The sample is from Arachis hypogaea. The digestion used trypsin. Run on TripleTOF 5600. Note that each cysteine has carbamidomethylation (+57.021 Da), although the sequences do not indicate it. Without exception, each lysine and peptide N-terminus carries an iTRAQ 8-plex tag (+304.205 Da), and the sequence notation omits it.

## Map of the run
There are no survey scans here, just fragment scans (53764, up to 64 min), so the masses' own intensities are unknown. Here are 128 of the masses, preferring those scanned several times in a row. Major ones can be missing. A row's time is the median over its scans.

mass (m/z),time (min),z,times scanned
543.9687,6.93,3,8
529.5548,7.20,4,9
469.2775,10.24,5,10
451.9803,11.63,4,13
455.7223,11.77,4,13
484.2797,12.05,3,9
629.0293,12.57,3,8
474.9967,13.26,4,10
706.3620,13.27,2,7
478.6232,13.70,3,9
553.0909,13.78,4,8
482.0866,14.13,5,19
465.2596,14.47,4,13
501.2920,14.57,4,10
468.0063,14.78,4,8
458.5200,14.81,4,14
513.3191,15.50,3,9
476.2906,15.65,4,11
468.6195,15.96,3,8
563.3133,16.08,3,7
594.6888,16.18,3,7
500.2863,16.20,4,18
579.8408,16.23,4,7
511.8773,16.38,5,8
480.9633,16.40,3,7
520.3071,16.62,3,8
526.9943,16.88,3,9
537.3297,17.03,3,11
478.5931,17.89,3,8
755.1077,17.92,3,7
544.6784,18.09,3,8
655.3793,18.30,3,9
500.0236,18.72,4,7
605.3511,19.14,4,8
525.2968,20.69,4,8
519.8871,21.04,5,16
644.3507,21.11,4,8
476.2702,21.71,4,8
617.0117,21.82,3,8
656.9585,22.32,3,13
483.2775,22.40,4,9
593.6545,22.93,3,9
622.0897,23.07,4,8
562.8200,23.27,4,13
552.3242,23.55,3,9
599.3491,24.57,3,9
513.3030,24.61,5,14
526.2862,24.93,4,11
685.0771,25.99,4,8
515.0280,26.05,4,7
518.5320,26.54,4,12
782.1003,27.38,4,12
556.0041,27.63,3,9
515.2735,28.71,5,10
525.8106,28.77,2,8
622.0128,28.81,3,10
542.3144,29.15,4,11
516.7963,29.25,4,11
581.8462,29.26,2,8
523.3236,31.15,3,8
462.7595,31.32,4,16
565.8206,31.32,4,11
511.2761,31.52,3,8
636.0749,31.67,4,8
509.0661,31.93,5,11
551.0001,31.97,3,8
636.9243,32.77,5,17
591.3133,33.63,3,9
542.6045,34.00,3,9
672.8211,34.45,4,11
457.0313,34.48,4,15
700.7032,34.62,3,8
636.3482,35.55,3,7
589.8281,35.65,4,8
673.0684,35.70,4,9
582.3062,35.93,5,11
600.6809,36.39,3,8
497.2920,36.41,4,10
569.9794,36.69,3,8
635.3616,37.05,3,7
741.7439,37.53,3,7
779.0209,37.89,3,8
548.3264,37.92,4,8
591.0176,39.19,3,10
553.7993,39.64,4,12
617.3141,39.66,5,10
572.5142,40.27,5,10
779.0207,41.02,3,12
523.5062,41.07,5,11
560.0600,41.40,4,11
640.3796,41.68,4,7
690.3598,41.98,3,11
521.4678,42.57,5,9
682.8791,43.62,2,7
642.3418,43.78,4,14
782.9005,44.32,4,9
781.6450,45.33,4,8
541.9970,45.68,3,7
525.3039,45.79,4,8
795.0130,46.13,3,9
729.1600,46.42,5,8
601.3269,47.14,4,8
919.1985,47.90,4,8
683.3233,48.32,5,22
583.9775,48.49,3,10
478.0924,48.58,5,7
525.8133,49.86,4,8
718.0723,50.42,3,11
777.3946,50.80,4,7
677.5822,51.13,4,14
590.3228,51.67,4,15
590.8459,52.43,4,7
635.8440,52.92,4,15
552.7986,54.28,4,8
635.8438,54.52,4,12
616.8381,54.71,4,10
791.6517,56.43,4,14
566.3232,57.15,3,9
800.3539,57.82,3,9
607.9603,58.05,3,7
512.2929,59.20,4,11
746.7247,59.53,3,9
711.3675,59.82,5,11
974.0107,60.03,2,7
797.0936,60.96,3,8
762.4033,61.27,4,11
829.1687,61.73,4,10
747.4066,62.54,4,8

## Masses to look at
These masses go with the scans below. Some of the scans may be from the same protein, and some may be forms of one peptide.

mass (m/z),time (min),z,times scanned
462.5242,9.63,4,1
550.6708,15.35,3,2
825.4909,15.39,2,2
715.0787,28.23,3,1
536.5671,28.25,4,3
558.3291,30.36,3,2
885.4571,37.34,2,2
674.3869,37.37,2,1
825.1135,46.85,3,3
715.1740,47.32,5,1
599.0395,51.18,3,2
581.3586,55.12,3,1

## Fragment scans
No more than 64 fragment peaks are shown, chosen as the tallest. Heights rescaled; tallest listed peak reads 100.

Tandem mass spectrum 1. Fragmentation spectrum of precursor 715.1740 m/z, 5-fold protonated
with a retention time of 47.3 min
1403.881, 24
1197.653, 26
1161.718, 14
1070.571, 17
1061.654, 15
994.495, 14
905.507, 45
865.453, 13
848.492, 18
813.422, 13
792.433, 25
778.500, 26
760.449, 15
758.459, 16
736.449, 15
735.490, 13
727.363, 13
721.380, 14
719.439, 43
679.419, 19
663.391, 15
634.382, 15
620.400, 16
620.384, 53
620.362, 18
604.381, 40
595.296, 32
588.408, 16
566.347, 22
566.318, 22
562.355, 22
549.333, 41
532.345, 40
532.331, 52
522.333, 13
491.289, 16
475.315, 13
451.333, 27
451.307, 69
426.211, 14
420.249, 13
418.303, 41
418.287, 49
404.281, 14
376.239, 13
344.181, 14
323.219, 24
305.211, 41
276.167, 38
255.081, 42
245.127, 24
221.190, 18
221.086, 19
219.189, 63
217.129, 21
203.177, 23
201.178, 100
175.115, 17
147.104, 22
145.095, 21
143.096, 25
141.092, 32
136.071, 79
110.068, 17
Match: LMAVEGYEMVSTDEKEEPFVLDK
Conf.: high
Protein: Peptidase S26 domain-containing protein (Ahy_B02g058613, A0A445AEZ7)
Marked peaks:
y2 566.347
y3 679.419
y4 778.500
y15+++ 792.433
b1 418.303
b2 549.333
b3 620.384
b4 719.439
b5 848.492
b6 905.507
tag ion 305.211

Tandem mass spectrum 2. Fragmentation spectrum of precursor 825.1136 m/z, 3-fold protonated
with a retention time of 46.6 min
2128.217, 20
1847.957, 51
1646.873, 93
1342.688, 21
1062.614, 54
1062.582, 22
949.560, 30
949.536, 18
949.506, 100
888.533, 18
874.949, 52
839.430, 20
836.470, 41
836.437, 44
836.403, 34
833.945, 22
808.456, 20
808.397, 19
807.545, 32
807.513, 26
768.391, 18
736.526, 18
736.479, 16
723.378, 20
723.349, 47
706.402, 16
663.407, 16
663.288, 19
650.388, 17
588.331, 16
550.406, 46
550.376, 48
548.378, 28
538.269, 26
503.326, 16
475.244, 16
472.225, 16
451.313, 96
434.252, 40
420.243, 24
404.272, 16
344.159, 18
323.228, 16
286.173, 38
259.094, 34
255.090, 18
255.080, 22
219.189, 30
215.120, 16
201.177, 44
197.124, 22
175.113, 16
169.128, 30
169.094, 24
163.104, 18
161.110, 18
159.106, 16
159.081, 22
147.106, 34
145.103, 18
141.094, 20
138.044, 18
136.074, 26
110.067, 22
Match: ESSDIIILDDNFASVVK
Conf.: very high
Protein: Calcium-transporting ATPase (Ahy_A07g037432, A0A445CIU0)
Marked peaks:
y1 451.313
y2 550.376
y4 736.479
y5 807.513
y5++ 404.272
y10++ 706.402
b1 434.252
b4 723.349
b5 836.437
b6 949.506
b7 1062.614
internal SVV 286.173

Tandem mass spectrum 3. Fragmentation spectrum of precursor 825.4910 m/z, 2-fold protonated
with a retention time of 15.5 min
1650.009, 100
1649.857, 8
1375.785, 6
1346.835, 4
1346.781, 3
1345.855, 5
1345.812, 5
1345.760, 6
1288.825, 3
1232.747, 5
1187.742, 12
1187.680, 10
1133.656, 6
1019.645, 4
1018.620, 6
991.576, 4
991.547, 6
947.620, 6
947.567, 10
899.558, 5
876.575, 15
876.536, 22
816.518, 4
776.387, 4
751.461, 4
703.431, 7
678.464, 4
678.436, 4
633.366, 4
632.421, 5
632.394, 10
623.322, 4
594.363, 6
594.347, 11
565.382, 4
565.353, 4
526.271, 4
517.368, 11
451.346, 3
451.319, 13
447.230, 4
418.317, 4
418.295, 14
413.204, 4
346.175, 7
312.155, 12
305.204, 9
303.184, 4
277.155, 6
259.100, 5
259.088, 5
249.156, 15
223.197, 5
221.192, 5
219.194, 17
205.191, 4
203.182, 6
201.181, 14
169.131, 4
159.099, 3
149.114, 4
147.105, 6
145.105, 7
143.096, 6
Match: LVDAPVSGGVK
Conf.: very high
Protein: Ketose-bisphosphate aldolase class-II family protein (DS421_19g645800, A0A6B9V6H0)
Marked peaks:
y1 451.319
y5 751.461
y8 1018.620
y9 1133.656
b1 418.295
b2 517.368
b3 632.394
b4 703.431
b6 899.558
p 1650.009

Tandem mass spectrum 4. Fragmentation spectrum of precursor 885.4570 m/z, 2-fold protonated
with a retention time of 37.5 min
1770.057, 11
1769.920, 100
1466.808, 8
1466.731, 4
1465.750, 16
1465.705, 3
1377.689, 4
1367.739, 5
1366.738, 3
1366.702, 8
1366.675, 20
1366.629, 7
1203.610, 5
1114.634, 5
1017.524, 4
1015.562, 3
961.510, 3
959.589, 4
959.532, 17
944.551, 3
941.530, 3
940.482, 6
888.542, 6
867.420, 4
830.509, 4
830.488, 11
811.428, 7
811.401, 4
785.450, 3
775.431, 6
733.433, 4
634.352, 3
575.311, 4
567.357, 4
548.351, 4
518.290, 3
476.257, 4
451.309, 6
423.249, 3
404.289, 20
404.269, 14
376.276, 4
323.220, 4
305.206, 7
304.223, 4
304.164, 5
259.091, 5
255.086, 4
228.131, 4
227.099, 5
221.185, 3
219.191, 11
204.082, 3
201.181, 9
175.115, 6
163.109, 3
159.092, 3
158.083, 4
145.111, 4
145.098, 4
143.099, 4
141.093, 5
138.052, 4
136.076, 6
Match: VYEDEPVLQAFR
Conf.: high
Protein: CBS domain-containing protein (Ahy_B08g089001, A0A444XWI4)
Marked peaks:
y6 733.433
y7 830.488
y8 959.532
y10 1203.610
y11 1366.675
b1 404.289
b4 811.401
y8-H2O 941.530
Imm-Y 136.076

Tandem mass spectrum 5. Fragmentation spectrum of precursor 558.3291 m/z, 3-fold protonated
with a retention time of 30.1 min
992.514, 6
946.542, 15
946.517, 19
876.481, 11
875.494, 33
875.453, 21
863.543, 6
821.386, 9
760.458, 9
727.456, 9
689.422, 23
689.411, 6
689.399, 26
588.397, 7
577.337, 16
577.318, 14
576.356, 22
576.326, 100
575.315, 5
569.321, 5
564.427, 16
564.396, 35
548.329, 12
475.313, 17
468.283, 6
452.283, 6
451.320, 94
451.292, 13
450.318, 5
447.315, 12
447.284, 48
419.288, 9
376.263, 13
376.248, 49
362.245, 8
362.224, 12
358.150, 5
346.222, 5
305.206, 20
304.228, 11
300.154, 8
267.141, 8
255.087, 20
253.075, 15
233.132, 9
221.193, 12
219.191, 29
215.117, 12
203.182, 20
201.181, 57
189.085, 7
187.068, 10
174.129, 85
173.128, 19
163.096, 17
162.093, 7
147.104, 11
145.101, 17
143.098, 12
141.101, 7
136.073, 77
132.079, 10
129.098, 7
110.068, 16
Match: AAELADAYLK
Conf.: high
Protein: Ketose-bisphosphate aldolase class-II family protein (DS421_19g645800, A0A6B9V6H0)
Marked peaks:
y1 451.320
y2 564.396
y3 727.456
b1 376.248
b2 447.284
b3 576.326
b4 689.411
b5 760.458
b6 875.494
b7 946.517
a2 419.288
a3 548.329
internal LAD 300.154
Imm-Y 136.073

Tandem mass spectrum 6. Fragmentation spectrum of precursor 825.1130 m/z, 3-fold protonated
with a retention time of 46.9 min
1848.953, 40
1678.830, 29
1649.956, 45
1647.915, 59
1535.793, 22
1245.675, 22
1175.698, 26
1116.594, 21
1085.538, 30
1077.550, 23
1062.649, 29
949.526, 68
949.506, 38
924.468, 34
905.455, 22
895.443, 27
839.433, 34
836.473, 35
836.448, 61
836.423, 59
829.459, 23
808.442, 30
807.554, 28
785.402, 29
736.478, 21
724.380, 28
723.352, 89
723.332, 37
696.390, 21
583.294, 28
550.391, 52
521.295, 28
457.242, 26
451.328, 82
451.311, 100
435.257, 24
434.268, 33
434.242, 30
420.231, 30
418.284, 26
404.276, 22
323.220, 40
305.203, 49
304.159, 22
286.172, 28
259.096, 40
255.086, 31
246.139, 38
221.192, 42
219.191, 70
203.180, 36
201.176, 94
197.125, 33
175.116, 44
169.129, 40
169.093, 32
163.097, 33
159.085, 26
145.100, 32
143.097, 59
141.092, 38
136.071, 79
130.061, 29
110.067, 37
Same precursor as scan 2 and at about the same time. The peaks in common include scan 2's b4, b5, b6, y1 and y4.
Match: ESSDIIILDDNFASVVK
Conf.: very high
Protein: Calcium-transporting ATPase (Ahy_A07g037432, A0A445CIU0)
Marked peaks:
y1 451.311
y2 550.391
y4 736.478
b2 521.295
b4 723.352
b5 836.423
b6 949.506
b8 1175.698

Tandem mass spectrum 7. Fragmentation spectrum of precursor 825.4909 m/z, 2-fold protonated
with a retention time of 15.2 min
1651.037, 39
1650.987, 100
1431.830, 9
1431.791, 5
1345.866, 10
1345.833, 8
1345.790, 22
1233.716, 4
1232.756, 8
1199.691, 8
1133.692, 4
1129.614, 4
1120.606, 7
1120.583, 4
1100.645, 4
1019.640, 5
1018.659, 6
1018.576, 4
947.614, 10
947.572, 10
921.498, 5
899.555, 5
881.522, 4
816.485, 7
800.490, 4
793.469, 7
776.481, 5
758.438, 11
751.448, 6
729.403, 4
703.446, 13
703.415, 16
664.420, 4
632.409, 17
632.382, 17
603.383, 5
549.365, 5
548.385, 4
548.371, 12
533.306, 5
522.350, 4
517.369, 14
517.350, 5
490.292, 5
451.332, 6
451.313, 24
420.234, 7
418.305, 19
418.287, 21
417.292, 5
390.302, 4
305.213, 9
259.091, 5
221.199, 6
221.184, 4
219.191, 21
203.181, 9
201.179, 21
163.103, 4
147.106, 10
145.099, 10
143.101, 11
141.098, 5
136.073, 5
The same precursor as scan 3 and at about the same time. Recurring here: scan 3's b1, b2, b3, b4, b6, y1 and y5.
Match: LVDAPVSGGVK
Conf.: very high
Protein: Ketose-bisphosphate aldolase class-II family protein (DS421_19g645800, A0A6B9V6H0)
Marked peaks:
y1 451.313
y4 664.420
y5 751.448
y7 947.572
b1 418.305
b2 517.369
b3 632.382
b4 703.415
b5 800.490
b6 899.555
b9 1100.645
b10 1199.691
b6-H2O 881.522
a1 390.302
p-H2O++ 816.485
tag ion 305.213

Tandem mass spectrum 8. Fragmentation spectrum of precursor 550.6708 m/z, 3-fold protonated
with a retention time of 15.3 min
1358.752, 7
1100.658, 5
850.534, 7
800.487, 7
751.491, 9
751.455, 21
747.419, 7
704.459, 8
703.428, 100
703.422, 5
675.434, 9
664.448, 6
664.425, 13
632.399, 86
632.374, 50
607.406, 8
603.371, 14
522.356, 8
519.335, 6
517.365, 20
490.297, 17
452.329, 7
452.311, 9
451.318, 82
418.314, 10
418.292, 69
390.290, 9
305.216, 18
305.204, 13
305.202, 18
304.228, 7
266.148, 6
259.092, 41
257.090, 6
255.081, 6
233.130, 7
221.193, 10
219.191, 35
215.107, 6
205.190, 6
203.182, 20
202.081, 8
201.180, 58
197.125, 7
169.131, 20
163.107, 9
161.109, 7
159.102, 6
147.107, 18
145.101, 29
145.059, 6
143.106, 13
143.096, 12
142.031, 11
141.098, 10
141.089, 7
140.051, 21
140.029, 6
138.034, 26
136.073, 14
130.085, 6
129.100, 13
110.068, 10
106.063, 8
The same neutral mass as scan 3, in a different charge state and at about the same time. Recurring here: scan 3's b1, b2, b3, b4, y1 and y5.
Match: LVDAPVSGGVK
Conf.: very high
Protein: Ketose-bisphosphate aldolase class-II family protein (DS421_19g645800, A0A6B9V6H0)
Marked peaks:
y1 451.318
y3 607.406
y4 664.425
y5 751.455
y6 850.534
b1 418.292
b2 517.365
b3 632.399
b4 703.428
b5 800.487
a4 675.434
internal SGG 202.081

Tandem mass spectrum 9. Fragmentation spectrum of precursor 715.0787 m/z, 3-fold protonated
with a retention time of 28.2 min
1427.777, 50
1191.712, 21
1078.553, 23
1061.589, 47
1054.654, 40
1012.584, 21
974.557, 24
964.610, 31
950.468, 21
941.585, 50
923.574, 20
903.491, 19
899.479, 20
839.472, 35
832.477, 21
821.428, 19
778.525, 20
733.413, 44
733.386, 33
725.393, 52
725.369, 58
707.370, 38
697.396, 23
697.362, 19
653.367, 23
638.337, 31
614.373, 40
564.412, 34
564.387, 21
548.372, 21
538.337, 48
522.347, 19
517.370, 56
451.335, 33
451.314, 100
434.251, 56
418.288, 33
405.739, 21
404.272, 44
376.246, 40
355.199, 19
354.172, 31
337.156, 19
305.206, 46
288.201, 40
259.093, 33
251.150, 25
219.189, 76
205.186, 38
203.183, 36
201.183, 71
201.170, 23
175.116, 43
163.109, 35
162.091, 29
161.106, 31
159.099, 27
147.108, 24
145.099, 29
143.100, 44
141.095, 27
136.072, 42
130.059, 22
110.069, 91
Match: VIHSSLIHLWN(deam)SK
Conf.: moderate
Other contenders: VIHSSLIHLWNSK at M+1 [very low]
Protein: Agglutinin (Ahy_B09g099017, A0A444XSM6), if the peptide is right
Marked peaks (first sequence):
y1 451.314
y3 653.367
y4 839.472
b2 517.370
b6 941.585
b7 1054.654
b8 1191.712
b5-H2O++ 405.739
b6-H2O 923.574
Imm-H 110.069

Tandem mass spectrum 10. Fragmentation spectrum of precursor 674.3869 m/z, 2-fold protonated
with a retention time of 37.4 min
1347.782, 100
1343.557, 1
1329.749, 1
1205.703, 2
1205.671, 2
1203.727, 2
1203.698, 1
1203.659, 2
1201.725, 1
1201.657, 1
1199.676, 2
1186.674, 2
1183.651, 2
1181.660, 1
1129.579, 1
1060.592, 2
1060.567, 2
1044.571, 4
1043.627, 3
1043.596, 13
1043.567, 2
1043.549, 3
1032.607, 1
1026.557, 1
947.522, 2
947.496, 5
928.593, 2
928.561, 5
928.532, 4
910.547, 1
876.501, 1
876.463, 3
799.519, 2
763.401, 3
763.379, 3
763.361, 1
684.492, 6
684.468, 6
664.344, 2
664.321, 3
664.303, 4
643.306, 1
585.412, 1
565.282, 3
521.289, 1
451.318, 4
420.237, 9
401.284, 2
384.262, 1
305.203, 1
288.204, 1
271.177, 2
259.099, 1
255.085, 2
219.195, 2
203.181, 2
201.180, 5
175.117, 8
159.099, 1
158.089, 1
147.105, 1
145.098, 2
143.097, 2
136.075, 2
Match: DEDVLALIR
Conf.: very high
Protein: fructokinase (Ahy_A08g039047, A0A445BV50)
Marked peaks:
y1 175.117
y2 288.204
y3 401.284
y5 585.412
y6 684.468
y7 799.519
y8 928.532
b1 420.237
b3 664.303
b4 763.379
b5 876.463
b6 947.496
b7 1060.592
y1-NH3 158.089
y2-NH3 271.177
y3-NH3 384.262
y8-H2O 910.547
a2 521.289
p 1347.782

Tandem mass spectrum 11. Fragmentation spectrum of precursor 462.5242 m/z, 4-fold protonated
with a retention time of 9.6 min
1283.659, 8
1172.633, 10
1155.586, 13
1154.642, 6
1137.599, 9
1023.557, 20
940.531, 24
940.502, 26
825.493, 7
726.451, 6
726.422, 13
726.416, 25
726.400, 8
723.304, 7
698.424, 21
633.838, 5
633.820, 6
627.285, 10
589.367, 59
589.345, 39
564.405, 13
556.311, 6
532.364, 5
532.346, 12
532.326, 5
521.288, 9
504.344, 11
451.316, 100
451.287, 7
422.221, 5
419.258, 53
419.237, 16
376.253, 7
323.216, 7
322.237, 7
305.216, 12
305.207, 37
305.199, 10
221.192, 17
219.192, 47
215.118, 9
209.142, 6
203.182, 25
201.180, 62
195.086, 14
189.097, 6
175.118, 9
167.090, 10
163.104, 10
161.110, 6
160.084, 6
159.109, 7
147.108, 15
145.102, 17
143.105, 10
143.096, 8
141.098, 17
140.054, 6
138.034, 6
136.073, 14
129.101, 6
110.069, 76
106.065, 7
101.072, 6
Match: NLGHVDTNQLK
Conf.: very high
Protein: Anaphase-promoting complex subunit 4 WD40 domain-containing protein (Ahy_A04g018585, A0A445DE04)
Marked peaks:
y1 451.316
y2 564.405
b1 419.258
b2 532.346
b3 589.367
b4 726.422
b5 825.493
b6 940.502
b7++ 521.288
b8 1155.586
b9 1283.659
b7-H2O 1023.557
b8-H2O 1137.599
b9-NH3++ 633.820
a2 504.344
a4 698.424
Imm-Q 101.072
Imm-H 110.069
tag ion 305.216

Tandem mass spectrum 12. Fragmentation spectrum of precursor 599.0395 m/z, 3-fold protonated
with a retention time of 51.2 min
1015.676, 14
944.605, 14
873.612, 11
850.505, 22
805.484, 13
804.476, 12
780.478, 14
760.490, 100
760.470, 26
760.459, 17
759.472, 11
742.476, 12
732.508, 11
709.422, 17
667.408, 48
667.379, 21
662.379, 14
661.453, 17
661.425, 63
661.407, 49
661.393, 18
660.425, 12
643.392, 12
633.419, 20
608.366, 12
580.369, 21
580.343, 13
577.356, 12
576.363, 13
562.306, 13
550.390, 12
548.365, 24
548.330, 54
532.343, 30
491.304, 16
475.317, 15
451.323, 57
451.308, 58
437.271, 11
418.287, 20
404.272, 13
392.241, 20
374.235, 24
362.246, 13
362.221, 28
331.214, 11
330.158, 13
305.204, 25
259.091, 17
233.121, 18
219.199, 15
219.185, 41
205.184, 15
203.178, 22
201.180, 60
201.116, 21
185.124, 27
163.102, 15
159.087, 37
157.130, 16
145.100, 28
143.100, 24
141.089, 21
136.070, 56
Match: SVGLVLAALSEK
Conf.: very high
Protein: Ketose-bisphosphate aldolase class-II family protein (DS421_19g645800, A0A6B9V6H0)
Marked peaks:
y1 451.323
y2 580.369
y4 780.478
b1 392.241
b2 491.304
b3 548.330
b4 661.425
b5 760.490
b7 944.605
b5-H2O 742.476

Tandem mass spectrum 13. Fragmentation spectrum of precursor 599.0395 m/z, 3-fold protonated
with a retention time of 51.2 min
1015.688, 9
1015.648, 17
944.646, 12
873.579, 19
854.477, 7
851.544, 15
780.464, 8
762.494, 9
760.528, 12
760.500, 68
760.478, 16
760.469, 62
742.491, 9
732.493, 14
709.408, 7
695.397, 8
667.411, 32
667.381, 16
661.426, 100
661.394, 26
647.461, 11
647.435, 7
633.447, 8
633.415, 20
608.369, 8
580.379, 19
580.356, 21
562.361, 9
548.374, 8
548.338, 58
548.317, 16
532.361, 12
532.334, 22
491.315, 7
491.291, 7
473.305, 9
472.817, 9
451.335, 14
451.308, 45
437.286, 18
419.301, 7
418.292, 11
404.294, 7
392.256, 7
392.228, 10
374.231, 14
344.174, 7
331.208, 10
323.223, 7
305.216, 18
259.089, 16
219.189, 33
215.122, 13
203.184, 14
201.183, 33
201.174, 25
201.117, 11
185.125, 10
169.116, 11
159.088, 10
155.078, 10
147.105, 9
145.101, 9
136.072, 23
The same precursor as scan 12 and at about the same time. The peaks in common include that scan's b2, b3, b4, b5, y2 and y4.
Match: SVGLVLAALSEK
Conf.: very high
Protein: Ketose-bisphosphate aldolase class-II family protein (DS421_19g645800, A0A6B9V6H0)
Marked peaks:
y2 580.356
y3 667.381
y4 780.464
b2 491.315
b3 548.338
b4 661.426
b5 760.478
b6 873.579
b8 1015.648
y2-H2O 562.361
b2-H2O 473.305
b5-H2O 742.491
a5 732.493
tag ion 305.216

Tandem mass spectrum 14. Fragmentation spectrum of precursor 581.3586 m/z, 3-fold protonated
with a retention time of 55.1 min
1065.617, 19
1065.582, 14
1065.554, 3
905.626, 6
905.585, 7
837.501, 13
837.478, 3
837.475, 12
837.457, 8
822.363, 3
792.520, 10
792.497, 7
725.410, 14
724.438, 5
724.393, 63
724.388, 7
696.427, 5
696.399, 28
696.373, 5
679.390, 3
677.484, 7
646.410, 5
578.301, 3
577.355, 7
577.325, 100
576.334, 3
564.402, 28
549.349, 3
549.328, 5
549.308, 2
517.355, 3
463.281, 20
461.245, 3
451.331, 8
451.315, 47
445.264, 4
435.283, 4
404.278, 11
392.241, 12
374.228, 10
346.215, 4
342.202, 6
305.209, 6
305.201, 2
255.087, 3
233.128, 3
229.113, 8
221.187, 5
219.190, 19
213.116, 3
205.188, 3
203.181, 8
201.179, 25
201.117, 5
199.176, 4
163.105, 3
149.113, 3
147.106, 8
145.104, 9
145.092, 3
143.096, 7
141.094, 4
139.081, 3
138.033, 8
Match: SANFILDLLK
Conf.: very high
Protein: 60S ribosomal protein L17-2 (Ahy_A03g015020, A0A445DZ76)
Marked peaks:
y1 451.315
y2 564.402
y3 677.484
y4 792.520
y5 905.585
b1 392.241
b2 463.281
b3 577.325
b4 724.393
b5 837.478
b7 1065.582
b2-H2O 445.264
a2 435.283
a3 549.328
a4 696.399
internal ILD 342.202

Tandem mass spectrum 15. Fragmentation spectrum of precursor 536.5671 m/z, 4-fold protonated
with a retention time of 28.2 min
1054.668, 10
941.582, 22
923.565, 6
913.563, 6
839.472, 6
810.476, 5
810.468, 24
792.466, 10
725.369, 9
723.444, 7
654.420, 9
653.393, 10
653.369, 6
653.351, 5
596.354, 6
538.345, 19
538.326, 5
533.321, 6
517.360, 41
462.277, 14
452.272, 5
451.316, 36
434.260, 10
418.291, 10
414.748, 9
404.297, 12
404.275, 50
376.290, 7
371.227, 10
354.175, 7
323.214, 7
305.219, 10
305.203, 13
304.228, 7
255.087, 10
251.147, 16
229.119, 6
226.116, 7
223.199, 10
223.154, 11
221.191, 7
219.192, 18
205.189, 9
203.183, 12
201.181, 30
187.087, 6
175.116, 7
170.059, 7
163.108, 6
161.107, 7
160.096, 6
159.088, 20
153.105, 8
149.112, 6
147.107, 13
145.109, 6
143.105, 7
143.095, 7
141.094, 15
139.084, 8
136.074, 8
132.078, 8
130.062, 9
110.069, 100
Match: VIHSSLIHLWN(deam)SK
Conf.: moderate
Other contenders: VIHSSLIHLWNSK at M+1 [very low]
Protein: Agglutinin (Ahy_B09g099017, A0A444XSM6)
Marked peaks (first sequence):
y1 451.316
y2 538.345
y3 653.369
y4 839.472
b1 404.275
b2 517.360
b3 654.420
b4++ 371.227
b5++ 414.748
b6 941.582
b7 1054.668
b8++ 596.354
b4-H2O 723.444
b5-H2O 810.476
b6-H2O 923.565
b6-H2O++ 462.277
a1 376.290
internal IH-CO 223.154
internal IH 251.147
Imm-H 110.069
Imm-W 159.088

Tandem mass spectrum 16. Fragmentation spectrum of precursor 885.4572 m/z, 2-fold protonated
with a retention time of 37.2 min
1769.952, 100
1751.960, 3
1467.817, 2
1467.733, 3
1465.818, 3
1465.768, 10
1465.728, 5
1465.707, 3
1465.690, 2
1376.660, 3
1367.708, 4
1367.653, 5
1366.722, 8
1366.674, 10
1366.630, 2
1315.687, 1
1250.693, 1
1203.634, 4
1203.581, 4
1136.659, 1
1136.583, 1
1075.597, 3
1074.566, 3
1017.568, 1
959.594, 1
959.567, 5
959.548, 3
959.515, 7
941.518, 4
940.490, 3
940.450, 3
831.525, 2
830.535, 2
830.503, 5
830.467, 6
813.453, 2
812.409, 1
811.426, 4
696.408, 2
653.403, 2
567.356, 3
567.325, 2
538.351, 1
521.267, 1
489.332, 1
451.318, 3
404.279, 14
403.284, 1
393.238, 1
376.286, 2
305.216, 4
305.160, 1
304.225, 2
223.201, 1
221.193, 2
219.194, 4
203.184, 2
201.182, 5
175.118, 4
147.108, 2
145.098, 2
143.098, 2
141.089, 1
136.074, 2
The same precursor as scan 4 and at about the same time. Shared peaks include that scan's b1, y7, y8 and y11.
Match: VYEDEPVLQAFR
Conf.: very high
Protein: CBS domain-containing protein (Ahy_B08g089001, A0A444XWI4)
Marked peaks:
y1 175.118
y7 830.503
y8 959.515
y9 1074.566
y10 1203.581
y11 1366.674
b1 404.279
b4 811.426
b5 940.450
b7 1136.583
y2-NH3 305.160
y7-NH3 813.453
y8-H2O 941.518
a1 376.286
Imm-Y 136.074

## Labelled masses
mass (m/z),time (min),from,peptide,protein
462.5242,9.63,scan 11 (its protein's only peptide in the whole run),NLGHVDTNQLK,Anaphase-promoting complex subunit 4 WD40 domain-containing protein (A0A445DE04) (rests on one peptide)
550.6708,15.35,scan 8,LVDAPVSGGVK,Ketose-bisphosphate aldolase class-II family protein (A0A6B9V6H0)
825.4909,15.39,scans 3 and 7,LVDAPVSGGVK,Ketose-bisphosphate aldolase class-II family protein (A0A6B9V6H0)
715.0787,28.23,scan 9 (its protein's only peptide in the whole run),VIHSSLIHLWN(deam)SK (uncertain),"Agglutinin (A0A444XSM6), if the peptide is right (rests on one peptide)"
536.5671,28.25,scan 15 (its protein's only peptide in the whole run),VIHSSLIHLWN(deam)SK (uncertain),Agglutinin (A0A444XSM6) (rests on one peptide)
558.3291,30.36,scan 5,AAELADAYLK,Ketose-bisphosphate aldolase class-II family protein (A0A6B9V6H0)
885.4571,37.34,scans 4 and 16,VYEDEPVLQAFR,CBS domain-containing protein (A0A444XWI4)
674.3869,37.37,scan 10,DEDVLALIR,fructokinase (A0A445BV50)
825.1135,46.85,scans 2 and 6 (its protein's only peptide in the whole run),ESSDIIILDDNFASVVK,Calcium-transporting ATPase (A0A445CIU0) (rests on one peptide)
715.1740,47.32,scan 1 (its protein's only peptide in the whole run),LMAVEGYEMVSTDEKEEPFVLDK,Peptidase S26 domain-containing protein (A0A445AEZ7) (rests on one peptide)
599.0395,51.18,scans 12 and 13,SVGLVLAALSEK,Ketose-bisphosphate aldolase class-II family protein (A0A6B9V6H0)
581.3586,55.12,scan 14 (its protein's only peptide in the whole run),SANFILDLLK,60S ribosomal protein L17-2 (A0A445DZ76) (rests on one peptide)

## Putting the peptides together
- Scans 3, 5, 7, 8, 12 and 13: 3 peptides of Ketose-bisphosphate aldolase class-II family protein (DS421_19g645800, A0A6B9V6H0). These scans cover residues 441-451, 471-482 and 970-979 of its 1377 residues.